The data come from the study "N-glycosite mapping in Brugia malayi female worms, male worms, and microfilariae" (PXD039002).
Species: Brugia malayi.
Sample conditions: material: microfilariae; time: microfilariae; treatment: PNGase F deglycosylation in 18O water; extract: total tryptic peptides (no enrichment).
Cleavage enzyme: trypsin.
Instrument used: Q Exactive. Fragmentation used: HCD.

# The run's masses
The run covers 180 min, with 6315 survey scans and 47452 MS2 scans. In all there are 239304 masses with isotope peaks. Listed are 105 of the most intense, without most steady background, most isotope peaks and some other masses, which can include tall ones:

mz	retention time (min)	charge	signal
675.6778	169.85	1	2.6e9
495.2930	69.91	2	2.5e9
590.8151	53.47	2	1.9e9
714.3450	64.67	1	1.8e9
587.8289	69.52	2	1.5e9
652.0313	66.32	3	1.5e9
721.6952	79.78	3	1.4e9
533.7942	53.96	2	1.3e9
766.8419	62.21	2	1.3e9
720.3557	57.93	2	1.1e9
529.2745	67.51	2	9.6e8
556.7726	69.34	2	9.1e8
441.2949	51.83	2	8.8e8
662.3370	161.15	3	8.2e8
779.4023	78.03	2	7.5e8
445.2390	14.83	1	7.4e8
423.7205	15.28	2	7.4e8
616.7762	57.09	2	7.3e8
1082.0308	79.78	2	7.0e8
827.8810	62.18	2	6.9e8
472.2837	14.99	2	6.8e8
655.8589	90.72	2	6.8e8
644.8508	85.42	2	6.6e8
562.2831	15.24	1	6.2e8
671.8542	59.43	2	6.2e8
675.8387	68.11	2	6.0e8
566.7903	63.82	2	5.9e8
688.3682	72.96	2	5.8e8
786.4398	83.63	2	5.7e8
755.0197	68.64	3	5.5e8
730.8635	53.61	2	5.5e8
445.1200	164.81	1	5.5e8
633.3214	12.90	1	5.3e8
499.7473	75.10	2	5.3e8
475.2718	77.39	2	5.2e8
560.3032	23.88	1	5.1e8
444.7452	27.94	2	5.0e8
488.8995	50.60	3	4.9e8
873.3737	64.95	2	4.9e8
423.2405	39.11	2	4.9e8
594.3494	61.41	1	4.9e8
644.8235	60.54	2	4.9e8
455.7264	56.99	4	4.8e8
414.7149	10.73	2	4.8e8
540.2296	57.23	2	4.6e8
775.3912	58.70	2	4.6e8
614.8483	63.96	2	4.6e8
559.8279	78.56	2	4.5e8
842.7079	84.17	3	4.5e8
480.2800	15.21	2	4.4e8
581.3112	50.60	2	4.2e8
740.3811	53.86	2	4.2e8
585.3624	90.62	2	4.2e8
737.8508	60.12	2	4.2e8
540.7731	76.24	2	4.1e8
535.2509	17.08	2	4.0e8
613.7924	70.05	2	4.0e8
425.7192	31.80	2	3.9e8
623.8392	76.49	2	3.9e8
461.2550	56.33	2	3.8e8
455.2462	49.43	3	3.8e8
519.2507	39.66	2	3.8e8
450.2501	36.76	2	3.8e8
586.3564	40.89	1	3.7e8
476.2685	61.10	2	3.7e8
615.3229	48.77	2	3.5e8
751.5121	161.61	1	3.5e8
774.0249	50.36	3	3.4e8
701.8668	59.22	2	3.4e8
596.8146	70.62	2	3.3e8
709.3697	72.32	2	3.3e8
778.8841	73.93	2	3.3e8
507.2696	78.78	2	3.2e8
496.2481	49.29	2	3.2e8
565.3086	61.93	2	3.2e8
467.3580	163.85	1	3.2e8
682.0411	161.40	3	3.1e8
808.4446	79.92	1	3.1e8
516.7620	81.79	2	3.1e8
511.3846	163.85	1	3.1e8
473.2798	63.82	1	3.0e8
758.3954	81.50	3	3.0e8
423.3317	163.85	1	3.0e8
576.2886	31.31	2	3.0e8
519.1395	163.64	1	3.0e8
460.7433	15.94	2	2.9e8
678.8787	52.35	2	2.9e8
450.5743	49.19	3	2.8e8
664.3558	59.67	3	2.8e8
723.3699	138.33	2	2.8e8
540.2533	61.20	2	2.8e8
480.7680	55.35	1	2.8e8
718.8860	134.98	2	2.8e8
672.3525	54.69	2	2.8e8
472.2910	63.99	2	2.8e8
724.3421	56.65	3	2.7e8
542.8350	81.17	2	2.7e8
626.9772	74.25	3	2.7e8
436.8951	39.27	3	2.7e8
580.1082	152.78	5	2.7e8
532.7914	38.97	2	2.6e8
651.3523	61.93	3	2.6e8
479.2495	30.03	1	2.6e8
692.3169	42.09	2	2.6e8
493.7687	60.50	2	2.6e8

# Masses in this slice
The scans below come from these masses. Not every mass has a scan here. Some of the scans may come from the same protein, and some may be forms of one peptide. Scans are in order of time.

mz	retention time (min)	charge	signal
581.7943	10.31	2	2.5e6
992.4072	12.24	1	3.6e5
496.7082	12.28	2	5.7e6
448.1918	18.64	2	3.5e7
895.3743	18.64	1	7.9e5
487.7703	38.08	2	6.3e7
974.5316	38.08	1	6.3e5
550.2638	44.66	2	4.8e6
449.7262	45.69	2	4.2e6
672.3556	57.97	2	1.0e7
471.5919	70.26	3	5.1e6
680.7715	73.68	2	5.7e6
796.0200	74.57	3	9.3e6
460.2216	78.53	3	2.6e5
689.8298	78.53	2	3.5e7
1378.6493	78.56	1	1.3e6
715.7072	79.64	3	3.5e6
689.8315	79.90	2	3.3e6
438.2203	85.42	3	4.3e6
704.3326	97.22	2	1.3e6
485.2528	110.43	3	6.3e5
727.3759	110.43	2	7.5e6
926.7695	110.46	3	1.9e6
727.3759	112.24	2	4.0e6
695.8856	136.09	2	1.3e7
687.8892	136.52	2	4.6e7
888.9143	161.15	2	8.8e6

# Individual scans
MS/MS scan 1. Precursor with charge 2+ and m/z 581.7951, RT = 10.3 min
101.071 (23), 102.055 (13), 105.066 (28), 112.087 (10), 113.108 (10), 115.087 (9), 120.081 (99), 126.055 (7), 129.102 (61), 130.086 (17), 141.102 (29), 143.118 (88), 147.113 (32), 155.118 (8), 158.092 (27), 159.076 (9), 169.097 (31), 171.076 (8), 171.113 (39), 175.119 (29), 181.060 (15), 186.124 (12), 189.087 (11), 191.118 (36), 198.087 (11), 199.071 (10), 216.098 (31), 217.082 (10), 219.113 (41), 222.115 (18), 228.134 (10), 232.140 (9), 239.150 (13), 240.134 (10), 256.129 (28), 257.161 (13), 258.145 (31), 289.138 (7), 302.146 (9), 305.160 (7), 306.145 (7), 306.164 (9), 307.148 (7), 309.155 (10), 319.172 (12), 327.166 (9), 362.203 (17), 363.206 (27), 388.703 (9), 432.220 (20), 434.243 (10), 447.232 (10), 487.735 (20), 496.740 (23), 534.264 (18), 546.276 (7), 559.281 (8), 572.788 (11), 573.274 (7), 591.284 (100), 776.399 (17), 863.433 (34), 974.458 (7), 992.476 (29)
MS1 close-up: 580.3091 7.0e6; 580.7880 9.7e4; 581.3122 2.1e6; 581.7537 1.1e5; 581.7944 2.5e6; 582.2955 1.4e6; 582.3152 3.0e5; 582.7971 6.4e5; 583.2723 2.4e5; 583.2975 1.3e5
Ions assigned: 175.119 is y1, 232.140 is y2, 319.172 is y3, 447.232 is y4, 534.264 is y5, 591.284 is y6, 776.399 is y7, 388.703 is y7²⁺, 863.433 is y8, 432.220 is y8²⁺, 992.476 is y9, 496.740 is y9²⁺, 546.276 is y10²⁺, 171.113 is b2, 158.092 is y1-NH3, 302.146 is y3-NH3, 974.458 is y9-H2O, 487.735 is y9-H2O²⁺, 306.164 is b6-H2O²⁺, 143.118 is a2, 572.788 is precursor-H2O²⁺, 101.071 is Imm-Q, 102.055 is Imm-E, 112.087 is Imm-R-NH3
Match: AVESK[Carbamidomethyl]GSQSGR, 0.75; else other, 0.25

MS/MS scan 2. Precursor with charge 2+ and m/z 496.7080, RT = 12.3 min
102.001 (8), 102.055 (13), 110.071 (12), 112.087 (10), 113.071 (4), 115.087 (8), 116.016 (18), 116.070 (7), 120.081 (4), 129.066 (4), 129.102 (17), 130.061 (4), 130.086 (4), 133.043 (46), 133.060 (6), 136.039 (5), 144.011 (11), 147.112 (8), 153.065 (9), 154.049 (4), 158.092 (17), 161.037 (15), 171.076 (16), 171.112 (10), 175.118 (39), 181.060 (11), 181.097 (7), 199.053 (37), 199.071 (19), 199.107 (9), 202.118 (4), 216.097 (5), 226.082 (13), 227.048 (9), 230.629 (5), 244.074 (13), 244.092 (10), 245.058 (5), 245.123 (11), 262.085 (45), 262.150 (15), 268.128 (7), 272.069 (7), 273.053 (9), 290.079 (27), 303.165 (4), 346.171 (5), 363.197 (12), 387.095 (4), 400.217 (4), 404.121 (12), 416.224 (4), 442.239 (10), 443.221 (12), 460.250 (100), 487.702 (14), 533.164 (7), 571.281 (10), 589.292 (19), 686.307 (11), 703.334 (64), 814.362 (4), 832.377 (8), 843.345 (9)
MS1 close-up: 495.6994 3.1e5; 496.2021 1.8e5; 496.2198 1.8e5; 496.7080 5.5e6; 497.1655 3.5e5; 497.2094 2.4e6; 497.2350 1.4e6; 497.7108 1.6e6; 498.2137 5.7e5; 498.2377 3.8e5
Ions assigned: 175.118 is y1, 262.150 is y2, 363.197 is y3, 460.250 is y4, 230.629 is y4²⁺, 589.292 is y5, 703.334 is y6, 832.377 is y7, 290.079 is b2, 404.121 is b3, 533.164 is b4, 158.092 is y1-NH3, 245.123 is y2-NH3, 346.171 is y3-NH3, 442.239 is y4-H2O, 443.221 is y4-NH3, 571.281 is y5-H2O, 686.307 is y6-NH3, 814.362 is y7-H2O, 272.069 is b2-H2O, 387.095 is b3-NH3, 133.043 is a1, 262.085 is a2, 487.702 is precursor-H2O²⁺, 171.112 is int PT-CO, 181.097 is int PT-H2O, 199.107 is int PT, 216.097 is int EN-CO, 226.082 is int EN-H2O, 244.092 is int EN, 102.055 is Imm-E, 112.087 is Imm-R-NH3
Match: C[Carbamidomethyl]ENEPTSR, 0.99

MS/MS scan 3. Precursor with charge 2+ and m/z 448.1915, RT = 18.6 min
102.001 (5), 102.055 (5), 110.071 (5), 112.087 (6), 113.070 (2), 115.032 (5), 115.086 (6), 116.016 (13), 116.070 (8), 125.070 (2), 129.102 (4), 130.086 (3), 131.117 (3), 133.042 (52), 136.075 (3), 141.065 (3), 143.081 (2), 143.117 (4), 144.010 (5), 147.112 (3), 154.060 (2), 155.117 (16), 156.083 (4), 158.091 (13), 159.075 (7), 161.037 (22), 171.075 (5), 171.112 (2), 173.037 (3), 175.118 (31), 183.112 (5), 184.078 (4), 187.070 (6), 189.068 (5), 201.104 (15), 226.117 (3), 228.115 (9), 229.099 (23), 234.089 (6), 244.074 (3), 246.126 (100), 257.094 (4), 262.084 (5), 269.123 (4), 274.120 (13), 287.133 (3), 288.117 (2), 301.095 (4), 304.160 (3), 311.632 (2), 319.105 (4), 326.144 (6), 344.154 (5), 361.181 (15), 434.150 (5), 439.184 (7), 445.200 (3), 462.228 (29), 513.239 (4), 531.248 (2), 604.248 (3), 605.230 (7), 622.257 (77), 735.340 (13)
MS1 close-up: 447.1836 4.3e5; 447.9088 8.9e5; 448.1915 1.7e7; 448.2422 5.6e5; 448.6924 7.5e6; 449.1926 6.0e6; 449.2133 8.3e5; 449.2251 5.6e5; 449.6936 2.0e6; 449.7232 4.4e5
Ions assigned: 175.118 is y1, 304.160 is y2, 361.181 is y3, 462.228 is y4, 622.257 is y5, 311.632 is y5²⁺, 735.340 is y6, 274.120 is b2, 434.150 is b3, 158.091 is y1-NH3, 287.133 is y2-NH3, 344.154 is y3-NH3, 445.200 is y4-NH3, 604.248 is y5-H2O, 605.230 is y5-NH3, 133.042 is a1, 246.126 is a2, 439.184 is precursor-H2O²⁺, 141.065 is int TG-H2O, 159.075 is int TG, 187.070 is int GE, 234.089 is int C[Carbamidomethyl]T-CO, 244.074 is int C[Carbamidomethyl]T-H2O, 262.084 is int C[Carbamidomethyl]T, 288.117 is int TGE, 301.095 is int C[Carbamidomethyl]TG-H2O, 319.105 is int C[Carbamidomethyl]TG, 102.055 is Imm-E, 112.087 is Imm-R-NH3
Match: C[Carbamidomethyl]LC[Carbamidomethyl]TGER, 0.99

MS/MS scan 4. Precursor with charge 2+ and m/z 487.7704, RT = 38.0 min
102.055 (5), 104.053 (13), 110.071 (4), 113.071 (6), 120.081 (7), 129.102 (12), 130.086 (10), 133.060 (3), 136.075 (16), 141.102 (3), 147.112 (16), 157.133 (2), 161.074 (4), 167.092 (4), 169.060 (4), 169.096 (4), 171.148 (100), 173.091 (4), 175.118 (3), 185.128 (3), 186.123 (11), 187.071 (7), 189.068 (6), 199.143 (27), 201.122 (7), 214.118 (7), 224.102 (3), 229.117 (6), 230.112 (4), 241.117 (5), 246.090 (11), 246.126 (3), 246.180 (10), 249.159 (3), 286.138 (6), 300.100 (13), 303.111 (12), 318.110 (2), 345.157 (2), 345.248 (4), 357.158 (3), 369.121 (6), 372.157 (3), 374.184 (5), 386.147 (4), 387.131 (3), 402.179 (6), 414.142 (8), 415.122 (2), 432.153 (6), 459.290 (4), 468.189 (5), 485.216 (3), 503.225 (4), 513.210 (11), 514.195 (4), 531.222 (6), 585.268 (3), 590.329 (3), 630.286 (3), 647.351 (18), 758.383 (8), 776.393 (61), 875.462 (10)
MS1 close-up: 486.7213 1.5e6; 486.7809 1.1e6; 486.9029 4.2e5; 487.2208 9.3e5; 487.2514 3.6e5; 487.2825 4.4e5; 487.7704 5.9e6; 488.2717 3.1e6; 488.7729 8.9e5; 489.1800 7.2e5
Ions assigned: 147.112 is y1, 246.180 is y2, 345.248 is y3, 459.290 is y4, 590.329 is y5, 647.351 is y6, 776.393 is y7, 875.462 is y8, 199.143 is b2, 630.286 is b6, 129.102 is y1-H2O, 130.086 is y1-NH3, 758.383 is y7-H2O, 171.148 is a2, 161.074 is int GM-CO, 169.060 is int EG-H2O, 186.123 is int NV-CO, 187.071 is int EG, 189.068 is int GM, 201.122 is int VE-CO, 214.118 is int NV, 229.117 is int VE, 246.090 is int MN, 286.138 is int VEG, 300.100 is int EGM-H2O, 303.111 is int GMN, 318.110 is int EGM, 345.157 is int MNV, 402.179 is int GMNV, 432.153 is int EGMN, 102.055 is Imm-E, 104.053 is Imm-M
Match: VVEGMNVVK, 0.99

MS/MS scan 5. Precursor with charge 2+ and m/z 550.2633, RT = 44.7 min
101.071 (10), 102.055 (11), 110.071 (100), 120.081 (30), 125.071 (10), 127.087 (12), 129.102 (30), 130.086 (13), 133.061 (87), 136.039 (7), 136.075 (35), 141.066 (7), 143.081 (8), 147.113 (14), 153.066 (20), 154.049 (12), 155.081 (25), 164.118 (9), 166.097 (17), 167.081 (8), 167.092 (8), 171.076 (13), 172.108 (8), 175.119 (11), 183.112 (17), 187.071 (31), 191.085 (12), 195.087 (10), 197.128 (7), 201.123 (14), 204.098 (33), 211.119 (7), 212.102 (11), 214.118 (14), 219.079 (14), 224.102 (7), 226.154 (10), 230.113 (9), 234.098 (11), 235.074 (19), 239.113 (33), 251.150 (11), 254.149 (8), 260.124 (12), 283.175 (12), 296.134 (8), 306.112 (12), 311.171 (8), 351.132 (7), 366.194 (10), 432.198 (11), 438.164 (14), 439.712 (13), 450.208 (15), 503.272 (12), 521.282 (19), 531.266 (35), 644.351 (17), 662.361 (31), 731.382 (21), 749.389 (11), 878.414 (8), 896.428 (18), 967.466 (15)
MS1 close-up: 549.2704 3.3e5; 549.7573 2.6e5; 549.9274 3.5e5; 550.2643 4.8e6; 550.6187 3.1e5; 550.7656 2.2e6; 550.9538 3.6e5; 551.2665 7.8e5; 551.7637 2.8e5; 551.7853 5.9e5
Ions assigned: 133.061 is y1, 204.098 is y2, 351.132 is y3, 438.164 is y4, 239.113 is b2, 296.134 is b3, 450.208 is b5, 662.361 is b7, 749.389 is b8, 896.428 is b9, 967.466 is b10, 187.071 is y2-NH3, 432.198 is b5-H2O, 531.266 is b6-H2O, 644.351 is b7-H2O, 731.382 is b8-H2O, 366.194 is b8-H2O²⁺, 878.414 is b9-H2O, 439.712 is b9-H2O²⁺, 211.119 is a2, 127.087 is int GP-CO, 155.081 is int GP, 183.112 is int LS-H2O, 191.085 is int M[Oxidation]A-CO, 201.123 is int LS, 212.102 is int GPG, 219.079 is int M[Oxidation]A, 235.074 is int SM[Oxidation], 254.149 is int PGV, 306.112 is int SM[Oxidation]A, 311.171 is int GPGV, 110.071 is Imm-H
Match: HTGPGVLSM[Oxidation]AN, 0.99

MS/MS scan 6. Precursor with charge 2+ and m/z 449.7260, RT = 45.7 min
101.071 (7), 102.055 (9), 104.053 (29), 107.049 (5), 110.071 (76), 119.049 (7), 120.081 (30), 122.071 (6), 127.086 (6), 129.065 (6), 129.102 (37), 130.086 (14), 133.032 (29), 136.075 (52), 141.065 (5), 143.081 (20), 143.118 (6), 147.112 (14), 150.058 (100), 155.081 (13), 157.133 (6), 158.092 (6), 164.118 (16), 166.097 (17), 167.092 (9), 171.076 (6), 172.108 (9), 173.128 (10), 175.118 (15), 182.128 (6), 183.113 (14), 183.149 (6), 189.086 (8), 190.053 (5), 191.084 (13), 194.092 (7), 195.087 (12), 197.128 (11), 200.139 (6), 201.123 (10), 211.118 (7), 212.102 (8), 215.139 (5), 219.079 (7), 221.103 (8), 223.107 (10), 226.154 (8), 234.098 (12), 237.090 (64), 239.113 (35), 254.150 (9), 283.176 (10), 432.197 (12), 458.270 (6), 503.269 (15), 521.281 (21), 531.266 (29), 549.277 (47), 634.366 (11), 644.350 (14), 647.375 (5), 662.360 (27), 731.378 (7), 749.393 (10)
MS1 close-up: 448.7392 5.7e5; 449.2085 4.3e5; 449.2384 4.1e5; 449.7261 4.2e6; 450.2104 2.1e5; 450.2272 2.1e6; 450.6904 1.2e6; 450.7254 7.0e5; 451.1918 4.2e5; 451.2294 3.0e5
Against scan 5, the neutral mass is about 201.07 Da lighter. Shared peaks include scan 5's b2, b7 and b8. Moved by the same mass: that scan's y3 to 150.058 (y1 here), y4 to 237.090 (y2 here).
Ions assigned: 150.058 is y1, 237.090 is y2, 239.113 is b2, 549.277 is b6, 662.360 is b7, 749.393 is b8, 219.079 is y2-H2O, 221.103 is b2-H2O, 432.197 is b5-H2O, 531.266 is b6-H2O, 644.350 is b7-H2O, 731.378 is b8-H2O, 211.118 is a2, 521.281 is a6, 634.366 is a7, 127.086 is int GP-CO, 155.081 is int GP, 173.128 is int LS-CO, 183.113 is int LS-H2O, 201.123 is int LS, 212.102 is int GPG, 254.150 is int PGV, 104.053 is Imm-M, 110.071 is Imm-H
Match: HTGPGVLSM, 0.98

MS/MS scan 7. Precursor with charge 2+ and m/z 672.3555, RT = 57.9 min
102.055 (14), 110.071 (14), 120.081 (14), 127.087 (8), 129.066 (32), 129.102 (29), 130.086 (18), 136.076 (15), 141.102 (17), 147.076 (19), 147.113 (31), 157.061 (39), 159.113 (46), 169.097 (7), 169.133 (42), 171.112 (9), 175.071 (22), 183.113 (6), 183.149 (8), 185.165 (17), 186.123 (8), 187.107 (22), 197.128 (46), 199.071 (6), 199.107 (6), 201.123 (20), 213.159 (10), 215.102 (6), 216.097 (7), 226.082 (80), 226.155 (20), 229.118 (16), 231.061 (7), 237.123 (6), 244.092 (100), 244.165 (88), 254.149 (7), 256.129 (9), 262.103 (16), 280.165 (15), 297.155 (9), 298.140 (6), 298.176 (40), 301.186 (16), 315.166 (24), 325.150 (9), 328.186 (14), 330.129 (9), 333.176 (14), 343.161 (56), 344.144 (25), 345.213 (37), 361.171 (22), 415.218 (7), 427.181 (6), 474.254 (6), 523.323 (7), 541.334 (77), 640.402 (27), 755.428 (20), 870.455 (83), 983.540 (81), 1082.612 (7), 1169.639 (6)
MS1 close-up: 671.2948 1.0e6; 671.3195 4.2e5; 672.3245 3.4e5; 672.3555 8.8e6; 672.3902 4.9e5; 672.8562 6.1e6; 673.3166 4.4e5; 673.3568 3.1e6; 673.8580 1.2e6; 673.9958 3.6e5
Ions assigned: 147.113 is y1, 244.165 is y2, 345.213 is y3, 541.334 is y5, 640.402 is y6, 755.428 is y7, 870.455 is y8, 983.540 is y9, 1082.612 is y10, 1169.639 is y11, 175.071 is b2, 262.103 is b3, 361.171 is b4, 474.254 is b5, 129.102 is y1-H2O, 130.086 is y1-NH3, 226.155 is y2-H2O, 328.186 is y3-NH3, 523.323 is y5-H2O, 157.061 is b2-H2O, 244.092 is b3-H2O, 343.161 is b4-H2O, 147.076 is a2, 333.176 is a4, 159.113 is int SV-CO, 169.097 is int SV-H2O, 169.133 is int VP-CO, 171.112 is int TP-CO, 183.113 is int VT-H2O, 185.165 is int VI-CO, 187.107 is int SV, 197.128 is int VP, 199.107 is int TP, 201.123 is int VT, 213.159 is int VI, 215.102 is int DV, 229.118 is int ID, 231.061 is int DD, 280.165 is int PVT-H2O, 298.176 is int PVT, 330.129 is int DDV, 344.144 is int IDD, 415.218 is int SVID, 427.181 is int DDVP
Match: SSSVIDDVPVTPK, 0.99

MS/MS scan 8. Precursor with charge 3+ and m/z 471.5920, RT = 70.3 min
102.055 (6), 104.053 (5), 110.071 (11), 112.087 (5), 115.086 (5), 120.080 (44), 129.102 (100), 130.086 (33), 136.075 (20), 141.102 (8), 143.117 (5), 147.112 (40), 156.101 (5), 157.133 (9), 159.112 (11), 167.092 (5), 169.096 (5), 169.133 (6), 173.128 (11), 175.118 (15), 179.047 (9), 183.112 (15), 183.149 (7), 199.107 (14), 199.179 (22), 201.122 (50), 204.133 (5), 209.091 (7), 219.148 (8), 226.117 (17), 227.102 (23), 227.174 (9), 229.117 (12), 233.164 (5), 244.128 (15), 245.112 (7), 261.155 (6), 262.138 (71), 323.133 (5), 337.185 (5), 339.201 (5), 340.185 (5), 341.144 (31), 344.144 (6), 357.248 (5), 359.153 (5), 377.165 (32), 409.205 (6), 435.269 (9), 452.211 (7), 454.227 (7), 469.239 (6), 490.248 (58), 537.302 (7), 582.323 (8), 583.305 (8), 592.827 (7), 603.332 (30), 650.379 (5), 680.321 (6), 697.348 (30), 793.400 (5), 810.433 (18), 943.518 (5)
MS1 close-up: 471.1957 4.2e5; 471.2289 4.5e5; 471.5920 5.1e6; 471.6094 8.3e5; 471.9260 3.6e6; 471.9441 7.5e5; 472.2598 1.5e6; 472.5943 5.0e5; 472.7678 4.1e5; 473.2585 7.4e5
Ions assigned: 147.112 is y1, 262.138 is y2, 377.165 is y3, 490.248 is y4, 603.332 is y5, 592.827 is y10²⁺, 229.117 is b2, 583.305 is b5, 697.348 is b6, 810.433 is b7, 129.102 is y1-H2O, 130.086 is y1-NH3, 244.128 is y2-H2O, 245.112 is y2-NH3, 359.153 is y3-H2O, 339.201 is b3-H2O, 340.185 is b3-NH3, 680.321 is b6-NH3, 793.400 is b7-NH3, 201.122 is a2, 199.107 is int PE-CO, 199.179 is int LL-CO, 209.091 is int PE-H2O, 227.102 is int PE, 227.174 is int LL, 323.133 is int PEN-H2O, 341.144 is int PEN, 344.144 is int LDD, 454.227 is int PENL, 469.239 is int KPEN, 102.055 is Imm-E
Match: DLKPENLLLDDK, 0.99

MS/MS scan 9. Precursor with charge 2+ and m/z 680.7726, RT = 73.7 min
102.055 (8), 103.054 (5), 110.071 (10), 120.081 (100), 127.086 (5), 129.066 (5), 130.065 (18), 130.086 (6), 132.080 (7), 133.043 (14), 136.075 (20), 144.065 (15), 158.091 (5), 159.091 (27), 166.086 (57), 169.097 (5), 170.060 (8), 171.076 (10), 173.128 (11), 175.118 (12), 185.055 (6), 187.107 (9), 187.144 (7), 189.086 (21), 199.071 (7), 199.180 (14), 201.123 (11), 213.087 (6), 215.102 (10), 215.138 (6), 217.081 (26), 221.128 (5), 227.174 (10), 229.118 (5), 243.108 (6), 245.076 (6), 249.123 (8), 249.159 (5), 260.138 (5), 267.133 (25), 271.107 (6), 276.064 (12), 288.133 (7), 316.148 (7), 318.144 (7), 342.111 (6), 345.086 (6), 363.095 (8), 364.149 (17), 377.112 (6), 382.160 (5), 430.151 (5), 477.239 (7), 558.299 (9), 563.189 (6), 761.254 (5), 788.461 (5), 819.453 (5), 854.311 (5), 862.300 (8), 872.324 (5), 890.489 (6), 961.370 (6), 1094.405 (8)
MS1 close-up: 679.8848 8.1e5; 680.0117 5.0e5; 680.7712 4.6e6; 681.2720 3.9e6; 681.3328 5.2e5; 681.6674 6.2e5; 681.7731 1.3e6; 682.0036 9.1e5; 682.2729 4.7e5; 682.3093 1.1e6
Ions assigned: 166.086 is y1, 267.133 is y2, 382.160 is y3, 288.133 is b2, 563.189 is b4, 1094.405 is b9, 249.123 is y2-H2O, 364.149 is y3-H2O, 430.151 is b3-H2O, 761.254 is b6-H2O, 862.300 is b7-H2O, 961.370 is b8-H2O, 260.138 is a2, 173.128 is int TV-CO, 187.107 is int VD-CO, 189.086 is int SE-CO, 199.071 is int SE-H2O, 201.123 is int TV, 215.102 is int VD, 217.081 is int SE, 276.064 is int C[Carbamidomethyl]D, 316.148 is int TVD, 345.086 is int C[Carbamidomethyl]DS-H2O, 363.095 is int C[Carbamidomethyl]DS, 377.112 is int TC[Carbamidomethyl]D, 102.055 is Imm-E, 120.081 is Imm-F, 133.043 is Imm-C(cam), 159.091 is Imm-W
Match: WTC[Carbamidomethyl]DSETVDTF, 0.99

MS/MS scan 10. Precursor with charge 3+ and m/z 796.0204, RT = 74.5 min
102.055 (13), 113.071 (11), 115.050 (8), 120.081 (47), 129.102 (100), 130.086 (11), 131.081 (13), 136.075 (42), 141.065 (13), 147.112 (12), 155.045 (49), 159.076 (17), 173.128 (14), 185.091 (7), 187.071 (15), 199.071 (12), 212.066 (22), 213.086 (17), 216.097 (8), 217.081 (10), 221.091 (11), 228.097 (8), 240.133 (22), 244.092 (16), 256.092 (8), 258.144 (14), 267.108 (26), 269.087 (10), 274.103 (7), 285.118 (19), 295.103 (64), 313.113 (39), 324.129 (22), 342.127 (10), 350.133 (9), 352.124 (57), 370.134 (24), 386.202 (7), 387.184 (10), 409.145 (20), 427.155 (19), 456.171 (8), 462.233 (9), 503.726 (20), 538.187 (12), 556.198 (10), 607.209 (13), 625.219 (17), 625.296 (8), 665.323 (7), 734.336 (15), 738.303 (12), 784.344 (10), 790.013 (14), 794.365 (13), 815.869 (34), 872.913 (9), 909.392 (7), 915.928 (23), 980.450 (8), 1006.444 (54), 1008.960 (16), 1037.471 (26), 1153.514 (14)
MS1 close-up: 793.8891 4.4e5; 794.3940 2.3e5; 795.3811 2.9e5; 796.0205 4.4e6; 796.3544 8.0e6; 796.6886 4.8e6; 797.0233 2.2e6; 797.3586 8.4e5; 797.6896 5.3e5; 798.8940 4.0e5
Ions assigned: 147.112 is y1, 665.323 is y5, 794.365 is y6, 909.392 is y7, 1006.444 is y8, 503.726 is y8²⁺, 1153.514 is y9, 734.336 is y12²⁺, 815.869 is y13²⁺, 915.928 is y15²⁺, 980.450 is y16²⁺, 1008.960 is y17²⁺, 1037.471 is y18²⁺, 155.045 is b2, 212.066 is b3, 313.113 is b4, 370.134 is b5, 427.155 is b6, 556.198 is b7, 129.102 is y1-H2O, 130.086 is y1-NH3, 258.144 is y2-H2O, 386.202 is y3-H2O, 387.184 is y3-NH3, 295.103 is b4-H2O, 352.124 is b5-H2O, 409.145 is b6-H2O, 538.187 is b7-H2O, 625.219 is b8-H2O, 738.303 is b9-H2O, 285.118 is a4, 790.013 is precursor-H2O³⁺, 115.050 is int GG, 131.081 is int GT-CO, 141.065 is int GT-H2O, 159.076 is int GT, 185.091 is int PD-CO, 187.071 is int GE, 199.071 is int ES-H2O, 213.086 is int PD, 216.097 is int GTG, 217.081 is int ES, 221.091 is int YG, 244.092 is int EN, 256.092 is int N[Ammonia-loss]GT, 274.103 is int GES, 342.127 is int PDE, 350.133 is int YGE, 456.171 is int PDEN, 462.233 is int GEKF, 102.055 is Imm-E, 120.081 is Imm-F, 136.075 is Imm-Y
Match: GN[Ammonia-loss]GTGGESIYGEKFPDENFQEK, 0.75; else other, 0.25

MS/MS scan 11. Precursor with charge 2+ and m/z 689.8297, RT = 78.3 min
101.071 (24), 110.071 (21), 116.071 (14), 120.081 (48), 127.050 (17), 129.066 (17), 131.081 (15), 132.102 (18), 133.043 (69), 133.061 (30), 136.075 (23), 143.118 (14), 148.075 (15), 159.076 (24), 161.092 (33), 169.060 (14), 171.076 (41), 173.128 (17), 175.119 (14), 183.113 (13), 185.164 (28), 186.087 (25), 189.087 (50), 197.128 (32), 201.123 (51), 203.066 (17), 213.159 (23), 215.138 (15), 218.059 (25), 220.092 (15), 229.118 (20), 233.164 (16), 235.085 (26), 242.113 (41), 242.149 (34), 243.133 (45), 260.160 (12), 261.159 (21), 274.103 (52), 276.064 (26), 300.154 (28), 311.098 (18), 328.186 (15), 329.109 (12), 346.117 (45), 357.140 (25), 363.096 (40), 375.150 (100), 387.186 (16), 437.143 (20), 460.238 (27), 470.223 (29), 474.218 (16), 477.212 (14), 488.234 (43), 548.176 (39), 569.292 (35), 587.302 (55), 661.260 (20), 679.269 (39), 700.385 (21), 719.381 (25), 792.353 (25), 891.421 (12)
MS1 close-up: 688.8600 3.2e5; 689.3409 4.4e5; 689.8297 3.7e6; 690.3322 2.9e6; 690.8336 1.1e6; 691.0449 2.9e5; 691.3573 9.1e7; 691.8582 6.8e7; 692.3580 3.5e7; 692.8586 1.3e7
Ions assigned: 132.102 is y1, 260.160 is y2, 477.212 is y4, 679.269 is y6, 792.353 is y7, 891.421 is y8, 189.087 is b2, 375.150 is b4, 488.234 is b5, 587.302 is b6, 700.385 is b7, 242.149 is y2-H2O, 243.133 is y2-NH3, 300.154 is y3-NH3, 661.260 is y6-H2O, 171.076 is b2-H2O, 242.113 is b3-H2O, 357.140 is b4-H2O, 470.223 is b5-H2O, 569.292 is b6-H2O, 161.092 is a2, 460.238 is a5, 274.103 is int SAD, 328.186 is int DIV, 346.117 is int C[Carbamidomethyl]GQ, 363.096 is int SDC[Carbamidomethyl], 387.186 is int SADI, 101.071 is Imm-Q, 133.043 is Imm-C(cam)
Match: TSADIVISDC[Carbamidomethyl]GQL, 0.99

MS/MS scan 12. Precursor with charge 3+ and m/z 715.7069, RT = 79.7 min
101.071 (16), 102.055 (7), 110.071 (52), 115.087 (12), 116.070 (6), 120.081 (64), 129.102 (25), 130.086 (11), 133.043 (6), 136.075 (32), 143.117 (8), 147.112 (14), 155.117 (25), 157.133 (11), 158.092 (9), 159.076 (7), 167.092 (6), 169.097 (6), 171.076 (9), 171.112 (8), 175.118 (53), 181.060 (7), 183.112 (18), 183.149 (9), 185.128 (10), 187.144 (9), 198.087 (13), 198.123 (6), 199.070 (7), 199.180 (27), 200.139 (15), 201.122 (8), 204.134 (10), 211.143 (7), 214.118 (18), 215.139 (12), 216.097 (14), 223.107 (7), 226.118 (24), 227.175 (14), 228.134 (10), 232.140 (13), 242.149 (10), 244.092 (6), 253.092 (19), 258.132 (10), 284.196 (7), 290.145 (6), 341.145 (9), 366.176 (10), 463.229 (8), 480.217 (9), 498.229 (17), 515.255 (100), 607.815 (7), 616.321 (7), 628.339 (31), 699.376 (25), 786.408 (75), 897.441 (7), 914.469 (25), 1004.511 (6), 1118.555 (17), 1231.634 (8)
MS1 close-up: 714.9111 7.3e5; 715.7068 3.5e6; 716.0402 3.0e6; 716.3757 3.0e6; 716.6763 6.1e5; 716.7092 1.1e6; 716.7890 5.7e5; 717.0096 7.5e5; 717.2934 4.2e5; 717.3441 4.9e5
Ions assigned: 175.118 is y1, 290.145 is y2, 515.255 is y4, 258.132 is y4²⁺, 628.339 is y5, 699.376 is y6, 786.408 is y7, 914.469 is y8, 214.118 is b3, 1004.511 is b10, 1118.555 is b11, 1231.634 is b12, 616.321 is b12²⁺, 158.092 is y1-NH3, 498.229 is y4-NH3, 897.441 is y8-NH3, 607.815 is b12-NH3²⁺, 157.133 is int AL-CO, 159.076 is int SA, 183.149 is int PL-CO, 185.128 is int AL, 198.087 is int NT-H2O, 198.123 is int PQ-CO, 200.139 is int LN-CO, 211.143 is int PL, 216.097 is int NT, 226.118 is int PQ, 228.134 is int LN, 242.149 is int LQ, 244.092 is int QD, 253.092 is int HD, 341.145 is int PQD, 366.176 is int LHD, 463.229 is int PLHD, 480.217 is int HDLN, 101.071 is Imm-Q, 110.071 is Imm-H
Match: GGVNTPLHDLNLQSALPQDR, 0.99

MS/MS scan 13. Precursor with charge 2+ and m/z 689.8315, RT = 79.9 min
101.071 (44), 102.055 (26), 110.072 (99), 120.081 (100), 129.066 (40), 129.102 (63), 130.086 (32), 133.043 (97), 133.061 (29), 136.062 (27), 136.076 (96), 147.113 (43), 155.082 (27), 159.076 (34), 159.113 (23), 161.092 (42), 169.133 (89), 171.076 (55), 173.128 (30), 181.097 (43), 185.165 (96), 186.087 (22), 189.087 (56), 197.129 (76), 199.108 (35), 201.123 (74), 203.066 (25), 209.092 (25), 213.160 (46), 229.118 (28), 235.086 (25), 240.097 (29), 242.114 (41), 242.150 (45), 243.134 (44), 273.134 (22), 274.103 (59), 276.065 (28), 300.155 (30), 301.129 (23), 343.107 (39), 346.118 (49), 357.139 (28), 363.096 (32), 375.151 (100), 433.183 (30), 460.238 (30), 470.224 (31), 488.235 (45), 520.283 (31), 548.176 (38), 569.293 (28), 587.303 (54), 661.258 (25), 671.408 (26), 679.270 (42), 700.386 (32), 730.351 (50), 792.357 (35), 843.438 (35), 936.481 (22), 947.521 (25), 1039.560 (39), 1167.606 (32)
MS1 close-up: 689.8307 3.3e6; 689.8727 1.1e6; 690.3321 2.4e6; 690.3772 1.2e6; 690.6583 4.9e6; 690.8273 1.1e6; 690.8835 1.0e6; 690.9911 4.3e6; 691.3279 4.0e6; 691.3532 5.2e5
The same precursor as scan 11, but 2 min later. Recurring here: that scan's b2, b4, b5, b6, b7, y6 and y7.
Ions assigned: 679.270 is y6, 792.357 is y7, 189.087 is b2, 375.151 is b4, 488.235 is b5, 587.303 is b6, 700.386 is b7, 242.150 is y2-H2O, 243.134 is y2-NH3, 300.155 is y3-NH3, 661.258 is y6-H2O, 171.076 is b2-H2O, 242.114 is b3-H2O, 357.139 is b4-H2O, 470.224 is b5-H2O, 569.293 is b6-H2O, 161.092 is a2, 460.238 is a5, 274.103 is int SAD, 346.118 is int C[Carbamidomethyl]GQ, 363.096 is int SDC[Carbamidomethyl], 101.071 is Imm-Q, 133.043 is Imm-C(cam)
Match: TSADIVISDC[Carbamidomethyl]GQL, 0.90

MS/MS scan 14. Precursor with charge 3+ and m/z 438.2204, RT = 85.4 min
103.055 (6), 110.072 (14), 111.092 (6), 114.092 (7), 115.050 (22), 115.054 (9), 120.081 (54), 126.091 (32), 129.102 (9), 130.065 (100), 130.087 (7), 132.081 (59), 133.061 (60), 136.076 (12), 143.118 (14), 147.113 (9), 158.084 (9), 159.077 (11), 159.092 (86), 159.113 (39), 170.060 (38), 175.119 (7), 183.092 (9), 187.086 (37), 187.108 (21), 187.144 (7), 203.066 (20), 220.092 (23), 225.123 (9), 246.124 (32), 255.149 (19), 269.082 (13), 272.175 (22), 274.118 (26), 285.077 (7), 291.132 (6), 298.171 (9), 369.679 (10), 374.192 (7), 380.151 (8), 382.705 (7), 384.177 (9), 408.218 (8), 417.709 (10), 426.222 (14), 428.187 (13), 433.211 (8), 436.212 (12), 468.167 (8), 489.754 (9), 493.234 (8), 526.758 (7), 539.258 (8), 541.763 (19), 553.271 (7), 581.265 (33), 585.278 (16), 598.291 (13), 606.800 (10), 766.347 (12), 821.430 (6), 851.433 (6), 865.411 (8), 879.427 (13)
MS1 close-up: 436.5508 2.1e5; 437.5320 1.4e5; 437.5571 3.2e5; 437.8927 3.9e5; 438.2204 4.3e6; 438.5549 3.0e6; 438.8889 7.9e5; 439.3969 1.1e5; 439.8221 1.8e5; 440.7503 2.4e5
Ions assigned: no ion series assigned
Match: unassigned

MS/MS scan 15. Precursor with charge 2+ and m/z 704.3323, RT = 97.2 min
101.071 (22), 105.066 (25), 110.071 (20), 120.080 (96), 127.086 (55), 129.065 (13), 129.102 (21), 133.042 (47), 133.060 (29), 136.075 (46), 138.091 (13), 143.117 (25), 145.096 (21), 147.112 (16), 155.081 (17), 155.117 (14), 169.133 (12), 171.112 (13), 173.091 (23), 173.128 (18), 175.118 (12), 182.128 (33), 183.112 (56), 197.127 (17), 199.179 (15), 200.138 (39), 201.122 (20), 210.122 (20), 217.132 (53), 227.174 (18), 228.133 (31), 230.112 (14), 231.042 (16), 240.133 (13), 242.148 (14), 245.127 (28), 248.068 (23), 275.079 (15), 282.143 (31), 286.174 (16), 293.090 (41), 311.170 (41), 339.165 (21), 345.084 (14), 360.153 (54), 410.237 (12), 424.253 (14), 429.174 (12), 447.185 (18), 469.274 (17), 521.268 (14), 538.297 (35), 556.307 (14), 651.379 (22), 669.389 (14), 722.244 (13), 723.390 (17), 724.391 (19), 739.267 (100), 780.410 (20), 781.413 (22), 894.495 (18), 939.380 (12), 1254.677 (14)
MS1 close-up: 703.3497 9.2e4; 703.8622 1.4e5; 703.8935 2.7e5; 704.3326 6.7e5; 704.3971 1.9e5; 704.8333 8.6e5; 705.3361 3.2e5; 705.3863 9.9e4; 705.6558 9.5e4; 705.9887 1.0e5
Ions assigned: 133.060 is y1, 293.090 is y2, 739.267 is y6, 939.380 is y8, 228.133 is b2, 469.274 is b5, 556.307 is b6, 669.389 is b7, 275.079 is y2-H2O, 722.244 is y6-NH3, 210.122 is b2-H2O, 282.143 is b3-NH3, 339.165 is b4-NH3, 538.297 is b6-H2O, 651.379 is b7-H2O, 101.071 is a1, 200.138 is a2, 242.148 is int AGI, 360.153 is int PFD, 447.185 is int PFDS, 120.080 is Imm-F, 133.042 is Imm-C(cam)
Match: QVAGISLPFDSC[Carbamidomethyl]N, 0.99

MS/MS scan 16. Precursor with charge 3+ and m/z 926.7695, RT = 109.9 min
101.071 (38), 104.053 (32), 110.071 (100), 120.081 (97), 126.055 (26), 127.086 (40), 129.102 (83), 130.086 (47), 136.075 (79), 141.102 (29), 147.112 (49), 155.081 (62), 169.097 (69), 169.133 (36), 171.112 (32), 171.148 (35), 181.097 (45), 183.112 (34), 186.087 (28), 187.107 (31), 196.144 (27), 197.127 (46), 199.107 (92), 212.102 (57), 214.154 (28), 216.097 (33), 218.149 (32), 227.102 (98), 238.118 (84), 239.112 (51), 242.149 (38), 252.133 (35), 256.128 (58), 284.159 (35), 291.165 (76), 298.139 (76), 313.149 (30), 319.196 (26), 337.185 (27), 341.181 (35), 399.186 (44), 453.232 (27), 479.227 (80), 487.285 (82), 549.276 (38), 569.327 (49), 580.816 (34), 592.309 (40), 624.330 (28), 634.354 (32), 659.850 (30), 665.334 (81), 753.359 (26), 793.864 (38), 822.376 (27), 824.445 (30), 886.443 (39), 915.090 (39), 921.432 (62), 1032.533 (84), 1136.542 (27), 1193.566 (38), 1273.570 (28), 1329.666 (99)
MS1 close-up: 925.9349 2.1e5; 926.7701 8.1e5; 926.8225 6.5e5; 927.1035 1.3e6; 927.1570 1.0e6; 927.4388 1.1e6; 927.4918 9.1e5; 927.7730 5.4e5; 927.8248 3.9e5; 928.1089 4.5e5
Ions assigned: 147.112 is y1, 218.149 is y2, 319.196 is y3, 479.227 is y4, 592.309 is y5, 886.443 is y7, 1273.570 is y11, 239.112 is b2, 549.276 is b6, 1136.542 is b12, 1193.566 is b13, 753.359 is b16²⁺, 129.102 is y1-H2O, 130.086 is y1-NH3, 212.102 is int GPG, 238.118 is int TGP-H2O, 256.128 is int TGP, 313.149 is int PNT, 101.071 is Imm-Q, 104.053 is Imm-M, 110.071 is Imm-H, 120.081 is Imm-F
Match: HTGPGVLSMANAGPNTN[Deamidated]GSQFFIC[Carbamidomethyl]TAK, 0.75; else other, 0.25

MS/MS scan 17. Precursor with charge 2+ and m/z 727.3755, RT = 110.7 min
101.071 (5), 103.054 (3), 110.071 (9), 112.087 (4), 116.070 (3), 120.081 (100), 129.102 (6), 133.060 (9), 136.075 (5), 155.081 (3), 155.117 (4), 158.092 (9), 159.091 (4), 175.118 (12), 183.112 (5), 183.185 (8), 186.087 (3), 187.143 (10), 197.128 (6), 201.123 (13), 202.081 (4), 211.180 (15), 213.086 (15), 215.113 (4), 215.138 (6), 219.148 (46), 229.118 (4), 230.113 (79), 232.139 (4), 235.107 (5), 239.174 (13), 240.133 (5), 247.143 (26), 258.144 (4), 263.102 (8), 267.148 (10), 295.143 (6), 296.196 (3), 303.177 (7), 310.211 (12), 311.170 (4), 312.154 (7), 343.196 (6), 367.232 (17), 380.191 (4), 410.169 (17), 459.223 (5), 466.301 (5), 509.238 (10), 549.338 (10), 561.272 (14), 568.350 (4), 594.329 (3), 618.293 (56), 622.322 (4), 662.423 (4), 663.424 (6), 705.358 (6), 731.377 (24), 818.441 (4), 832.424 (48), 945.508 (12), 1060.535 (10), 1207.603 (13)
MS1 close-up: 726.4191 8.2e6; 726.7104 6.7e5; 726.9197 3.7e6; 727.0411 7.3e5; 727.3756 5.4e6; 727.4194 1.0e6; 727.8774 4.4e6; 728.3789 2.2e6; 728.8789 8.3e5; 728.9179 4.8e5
Ions assigned: 175.118 is y1, 232.139 is y2, 303.177 is y3, 561.272 is y6, 618.293 is y7, 731.377 is y8, 832.424 is y9, 945.508 is y10, 1060.535 is y11, 1207.603 is y12, 247.143 is b2, 509.238 is b4, 622.322 is b5, 158.092 is y1-NH3, 215.113 is y2-NH3, 705.358 is b6-H2O, 818.441 is b7-H2O, 219.148 is a2, 594.329 is a5, 186.087 is int NA, 187.143 is int IT-CO, 197.128 is int IT-H2O, 201.123 is int DI-CO, 202.081 is int SN, 215.138 is int IT, 229.118 is int DI, 235.107 is int FD-CO, 263.102 is int FD, 267.148 is int FF-CO, 295.143 is int FF, 410.169 is int FFD, 112.087 is Imm-R-NH3, 120.081 is Imm-F
Match: VFFDITIGGSNAGR, 0.99

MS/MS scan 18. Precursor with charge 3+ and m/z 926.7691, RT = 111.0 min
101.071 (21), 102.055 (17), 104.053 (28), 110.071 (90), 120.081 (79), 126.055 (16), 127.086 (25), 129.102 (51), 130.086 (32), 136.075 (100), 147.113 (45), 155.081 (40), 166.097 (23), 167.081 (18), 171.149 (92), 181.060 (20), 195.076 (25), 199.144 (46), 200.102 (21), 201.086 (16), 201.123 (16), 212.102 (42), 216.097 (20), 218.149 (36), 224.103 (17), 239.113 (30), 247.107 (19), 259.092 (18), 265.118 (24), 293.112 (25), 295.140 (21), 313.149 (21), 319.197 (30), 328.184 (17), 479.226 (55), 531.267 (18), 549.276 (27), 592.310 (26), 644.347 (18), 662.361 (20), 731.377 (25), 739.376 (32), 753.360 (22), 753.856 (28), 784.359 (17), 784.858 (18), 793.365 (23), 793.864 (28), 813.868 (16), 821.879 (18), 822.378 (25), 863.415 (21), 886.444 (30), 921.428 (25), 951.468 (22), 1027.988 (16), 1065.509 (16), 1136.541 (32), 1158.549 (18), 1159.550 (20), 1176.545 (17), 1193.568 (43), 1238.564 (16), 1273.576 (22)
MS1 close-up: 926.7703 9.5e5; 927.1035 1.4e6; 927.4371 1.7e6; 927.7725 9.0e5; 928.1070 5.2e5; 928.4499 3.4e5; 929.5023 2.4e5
Against scan 6, the neutral mass is about 1879.85 Da heavier. Shared peaks include that scan's b2, b6 and b7.
Ions assigned: 147.113 is y1, 218.149 is y2, 319.197 is y3, 479.226 is y4, 592.310 is y5, 739.376 is y6, 886.444 is y7, 1158.549 is y10, 1273.576 is y11, 793.365 is y14²⁺, 821.879 is y15²⁺, 239.113 is b2, 549.276 is b6, 662.361 is b7, 951.468 is b10, 1065.509 is b11, 1136.541 is b12, 1193.568 is b13, 753.360 is b16²⁺, 129.102 is y1-H2O, 130.086 is y1-NH3, 201.123 is y2-NH3, 784.359 is y14-H2O²⁺, 784.858 is y14-NH3²⁺, 531.267 is b6-H2O, 644.347 is b7-H2O, 731.377 is b8-H2O, 1176.545 is b13-NH3, 127.086 is int GP-CO, 155.081 is int GP, 212.102 is int PN, 216.097 is int NT, 295.140 is int FF, 313.149 is int PNT, 101.071 is Imm-Q, 104.053 is Imm-M, 110.071 is Imm-H, 120.081 is Imm-F, 753.856 is b16²⁺ 13C, 793.864 is y14²⁺ 13C, 822.378 is y15²⁺ 13C, 1159.550 is y10 13C
Match: HTGPGVLSMANAGPNTN[Deamidated]GSQFFIC[Carbamidomethyl]TAK, 0.95

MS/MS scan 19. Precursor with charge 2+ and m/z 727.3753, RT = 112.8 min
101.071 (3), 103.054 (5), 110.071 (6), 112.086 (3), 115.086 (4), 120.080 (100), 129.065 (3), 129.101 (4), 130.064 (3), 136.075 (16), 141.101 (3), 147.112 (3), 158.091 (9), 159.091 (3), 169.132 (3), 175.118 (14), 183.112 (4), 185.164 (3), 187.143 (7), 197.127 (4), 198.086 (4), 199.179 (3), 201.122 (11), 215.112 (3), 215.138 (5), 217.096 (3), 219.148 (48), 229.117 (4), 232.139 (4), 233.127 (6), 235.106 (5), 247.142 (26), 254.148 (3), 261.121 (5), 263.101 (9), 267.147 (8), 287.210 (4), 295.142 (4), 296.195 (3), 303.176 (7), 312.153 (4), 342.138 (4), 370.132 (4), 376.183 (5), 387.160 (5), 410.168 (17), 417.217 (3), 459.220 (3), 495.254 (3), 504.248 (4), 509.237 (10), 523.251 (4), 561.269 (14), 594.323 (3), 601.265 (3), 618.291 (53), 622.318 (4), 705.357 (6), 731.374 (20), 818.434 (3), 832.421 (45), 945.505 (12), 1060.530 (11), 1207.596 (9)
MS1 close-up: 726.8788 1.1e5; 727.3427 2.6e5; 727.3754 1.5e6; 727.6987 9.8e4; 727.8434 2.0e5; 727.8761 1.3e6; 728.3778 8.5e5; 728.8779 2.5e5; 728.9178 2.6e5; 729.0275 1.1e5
The same precursor as scan 17, but 2 min later. Shared peaks include scan 17's y3, y6, y7, y8, y9, y10, y11 and y12.
Ions assigned: 175.118 is y1, 232.139 is y2, 303.176 is y3, 417.217 is y4, 504.248 is y5, 561.269 is y6, 618.291 is y7, 731.374 is y8, 832.421 is y9, 945.505 is y10, 1060.530 is y11, 1207.596 is y12, 247.142 is b2, 509.237 is b4, 622.318 is b5, 158.091 is y1-NH3, 215.112 is y2-NH3, 601.265 is y7-NH3, 705.357 is b6-H2O, 818.434 is b7-H2O, 219.148 is a2, 594.323 is a5, 101.071 is int AG-CO, 129.065 is int AG, 187.143 is int IT-CO, 197.127 is int IT-H2O, 201.122 is int DI-CO, 215.138 is int IT, 229.117 is int DI, 235.106 is int FD-CO, 263.101 is int FD, 267.147 is int FF-CO, 295.142 is int FF, 376.183 is int FDI, 410.168 is int FFD, 523.251 is int FFDI, 112.086 is Imm-R-NH3, 120.080 is Imm-F
Match: VFFDITIGGSNAGR, 0.99

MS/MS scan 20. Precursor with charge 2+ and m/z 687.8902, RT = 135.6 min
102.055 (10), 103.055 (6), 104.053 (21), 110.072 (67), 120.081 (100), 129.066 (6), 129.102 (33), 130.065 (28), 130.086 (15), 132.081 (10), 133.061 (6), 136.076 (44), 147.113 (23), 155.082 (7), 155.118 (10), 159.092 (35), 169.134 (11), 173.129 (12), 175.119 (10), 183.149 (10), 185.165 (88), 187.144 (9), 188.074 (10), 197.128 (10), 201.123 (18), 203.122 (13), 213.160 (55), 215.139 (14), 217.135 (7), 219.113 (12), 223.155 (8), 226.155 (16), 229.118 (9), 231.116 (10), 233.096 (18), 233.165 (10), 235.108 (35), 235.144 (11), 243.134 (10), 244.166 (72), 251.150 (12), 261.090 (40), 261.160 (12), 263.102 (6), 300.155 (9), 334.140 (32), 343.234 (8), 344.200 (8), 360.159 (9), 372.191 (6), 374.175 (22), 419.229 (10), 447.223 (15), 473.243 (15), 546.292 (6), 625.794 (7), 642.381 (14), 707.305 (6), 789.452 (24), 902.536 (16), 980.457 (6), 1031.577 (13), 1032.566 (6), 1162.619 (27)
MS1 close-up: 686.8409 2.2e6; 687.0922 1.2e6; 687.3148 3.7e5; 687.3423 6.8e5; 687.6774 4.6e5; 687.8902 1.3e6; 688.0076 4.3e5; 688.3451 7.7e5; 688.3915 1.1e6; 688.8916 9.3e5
Ions assigned: 147.113 is y1, 244.166 is y2, 343.234 is y3, 642.381 is y6, 789.452 is y7, 902.536 is y8, 1031.577 is y9, 1162.619 is y10, 213.160 is b2, 344.200 is b3, 473.243 is b4, 129.102 is y1-H2O, 130.086 is y1-NH3, 226.155 is y2-H2O, 185.165 is a2, 169.134 is int VP-CO, 197.128 is int VP, 201.123 is int DI-CO, 203.122 is int VM-CO, 215.139 is int EL-CO, 219.113 is int FA, 229.118 is int DI, 231.116 is int VM, 233.096 is int ME-CO, 233.165 is int LF-CO, 243.134 is int EL, 261.090 is int ME, 261.160 is int LF, 300.155 is int ADI, 334.140 is int FAD, 360.159 is int VME, 374.175 is int MEL, 447.223 is int LFAD, 102.055 is Imm-E, 104.053 is Imm-M, 120.081 is Imm-F
Match: IVMELFADIVPK, 0.99

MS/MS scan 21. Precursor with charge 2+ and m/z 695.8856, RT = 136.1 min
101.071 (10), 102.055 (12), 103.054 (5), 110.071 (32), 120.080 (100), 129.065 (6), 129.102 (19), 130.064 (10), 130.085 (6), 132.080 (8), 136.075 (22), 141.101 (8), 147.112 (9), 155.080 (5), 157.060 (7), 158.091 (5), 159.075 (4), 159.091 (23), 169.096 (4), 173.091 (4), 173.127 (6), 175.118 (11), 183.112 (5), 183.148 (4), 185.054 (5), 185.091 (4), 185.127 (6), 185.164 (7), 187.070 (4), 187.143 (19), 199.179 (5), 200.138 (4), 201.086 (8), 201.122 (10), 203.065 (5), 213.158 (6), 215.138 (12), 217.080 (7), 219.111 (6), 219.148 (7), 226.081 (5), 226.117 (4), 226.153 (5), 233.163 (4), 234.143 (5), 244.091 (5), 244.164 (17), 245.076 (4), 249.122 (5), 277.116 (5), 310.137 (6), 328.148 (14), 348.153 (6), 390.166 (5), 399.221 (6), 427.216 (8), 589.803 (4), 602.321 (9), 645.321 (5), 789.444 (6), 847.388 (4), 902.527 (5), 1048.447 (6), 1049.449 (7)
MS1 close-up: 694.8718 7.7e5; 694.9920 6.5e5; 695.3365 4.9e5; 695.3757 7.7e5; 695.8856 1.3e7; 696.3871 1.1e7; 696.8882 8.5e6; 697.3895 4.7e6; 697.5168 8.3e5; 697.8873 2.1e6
Relative to scan 20, this peptide measures about 15.99 Da heavier. Recurring here: scan 20's b2, y1, y2, y7 and y8.
Ions assigned: 147.112 is y1, 244.164 is y2, 789.444 is y7, 902.527 is y8, 589.803 is y10²⁺, 213.158 is b2, 602.321 is b5, 129.102 is y1-H2O, 130.085 is y1-NH3, 226.153 is y2-H2O, 185.164 is a2, 390.166 is int M[Oxidation]EL, 399.221 is int ADIV, 102.055 is Imm-E, 120.080 is Imm-F
Match: IVM[Oxidation]ELFADIVPK, 0.90

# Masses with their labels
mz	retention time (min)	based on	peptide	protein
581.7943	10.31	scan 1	AVESK[Carbamidomethyl]GSQSGR (uncertain)	Peptidyl-prolyl cis-trans isomerase (A0A0J9XUF2), if the peptide is right
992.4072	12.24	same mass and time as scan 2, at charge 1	C[Carbamidomethyl]ENEPTSR	Bm4962 (A0A0K0JGX1)
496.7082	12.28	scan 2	C[Carbamidomethyl]ENEPTSR	Bm4962 (A0A0K0JGX1)
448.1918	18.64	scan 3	C[Carbamidomethyl]LC[Carbamidomethyl]TGER	Peptidyl-prolyl cis-trans isomerase (A0A0J9XUF2)
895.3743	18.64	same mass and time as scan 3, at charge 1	C[Carbamidomethyl]LC[Carbamidomethyl]TGER	Peptidyl-prolyl cis-trans isomerase (A0A0J9XUF2)
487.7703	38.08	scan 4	VVEGMNVVK	Peptidyl-prolyl cis-trans isomerase (A0A0J9XUF2)
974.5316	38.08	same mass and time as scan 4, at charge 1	VVEGMNVVK	Peptidyl-prolyl cis-trans isomerase (A0A0J9XUF2)
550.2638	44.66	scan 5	HTGPGVLSM[Oxidation]AN	Peptidyl-prolyl cis-trans isomerase (A0A0J9XUF2)
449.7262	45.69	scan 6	HTGPGVLSM	Peptidyl-prolyl cis-trans isomerase (A0A0J9XUF2)
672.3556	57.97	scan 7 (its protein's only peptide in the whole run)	SSSVIDDVPVTPK	Bma-mics-1 (rests on one peptide)
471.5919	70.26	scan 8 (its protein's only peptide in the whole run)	DLKPENLLLDDK	bma-aak-2 (rests on one peptide)
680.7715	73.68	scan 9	WTC[Carbamidomethyl]DSETVDTF	Bm5273 (A0A0I9R321)
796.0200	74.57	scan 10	GN[Ammonia-loss]GTGGESIYGEKFPDENFQEK (uncertain)	Peptidyl-prolyl cis-trans isomerase (A0A0J9XUF2), if the peptide is right
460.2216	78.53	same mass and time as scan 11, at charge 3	TSADIVISDC[Carbamidomethyl]GQL	Peptidyl-prolyl cis-trans isomerase (A0A0J9XUF2)
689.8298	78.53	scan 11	TSADIVISDC[Carbamidomethyl]GQL	Peptidyl-prolyl cis-trans isomerase (A0A0J9XUF2)
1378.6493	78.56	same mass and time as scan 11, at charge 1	TSADIVISDC[Carbamidomethyl]GQL	Peptidyl-prolyl cis-trans isomerase (A0A0J9XUF2)
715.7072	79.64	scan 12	GGVNTPLHDLNLQSALPQDR	bma-cdc-5l
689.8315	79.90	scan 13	TSADIVISDC[Carbamidomethyl]GQL	Peptidyl-prolyl cis-trans isomerase (A0A0J9XUF2)
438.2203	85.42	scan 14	unknown	-
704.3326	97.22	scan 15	QVAGISLPFDSC[Carbamidomethyl]N	Bm5273 (A0A0I9R321)
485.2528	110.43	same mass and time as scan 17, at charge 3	VFFDITIGGSNAGR	Peptidyl-prolyl cis-trans isomerase (A0A0J9XUF2)
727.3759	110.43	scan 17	VFFDITIGGSNAGR	Peptidyl-prolyl cis-trans isomerase (A0A0J9XUF2)
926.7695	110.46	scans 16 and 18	HTGPGVLSMANAGPNTN[Deamidated]GSQFFIC[Carbamidomethyl]TAK	Peptidyl-prolyl cis-trans isomerase (A0A0J9XUF2)
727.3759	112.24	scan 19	VFFDITIGGSNAGR	Peptidyl-prolyl cis-trans isomerase (A0A0J9XUF2)
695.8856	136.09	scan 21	IVM[Oxidation]ELFADIVPK	Peptidyl-prolyl cis-trans isomerase (A0A0J9XUF2)
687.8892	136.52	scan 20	IVMELFADIVPK	Peptidyl-prolyl cis-trans isomerase (A0A0J9XUF2)
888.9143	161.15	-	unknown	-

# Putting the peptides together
- Scans 3, 4, 5, 6, 11, 13, 17, 18, 19, 20 and 21: 8 peptides of Peptidyl-prolyl cis-trans isomerase (Bm1_55850, A0A0J9XUF2). These scans cover residues 6-31, 38-44, 99-125, 139-147 and 159-171 of its 171 residues. Scans 1, 10 and 16 may belong here too.
- Scans 9 and 15: 2 peptides of Bm5273 (Bm5273, A0A0I9R321). These scans cover residues 70-82 and 179-189 of its 386 residues.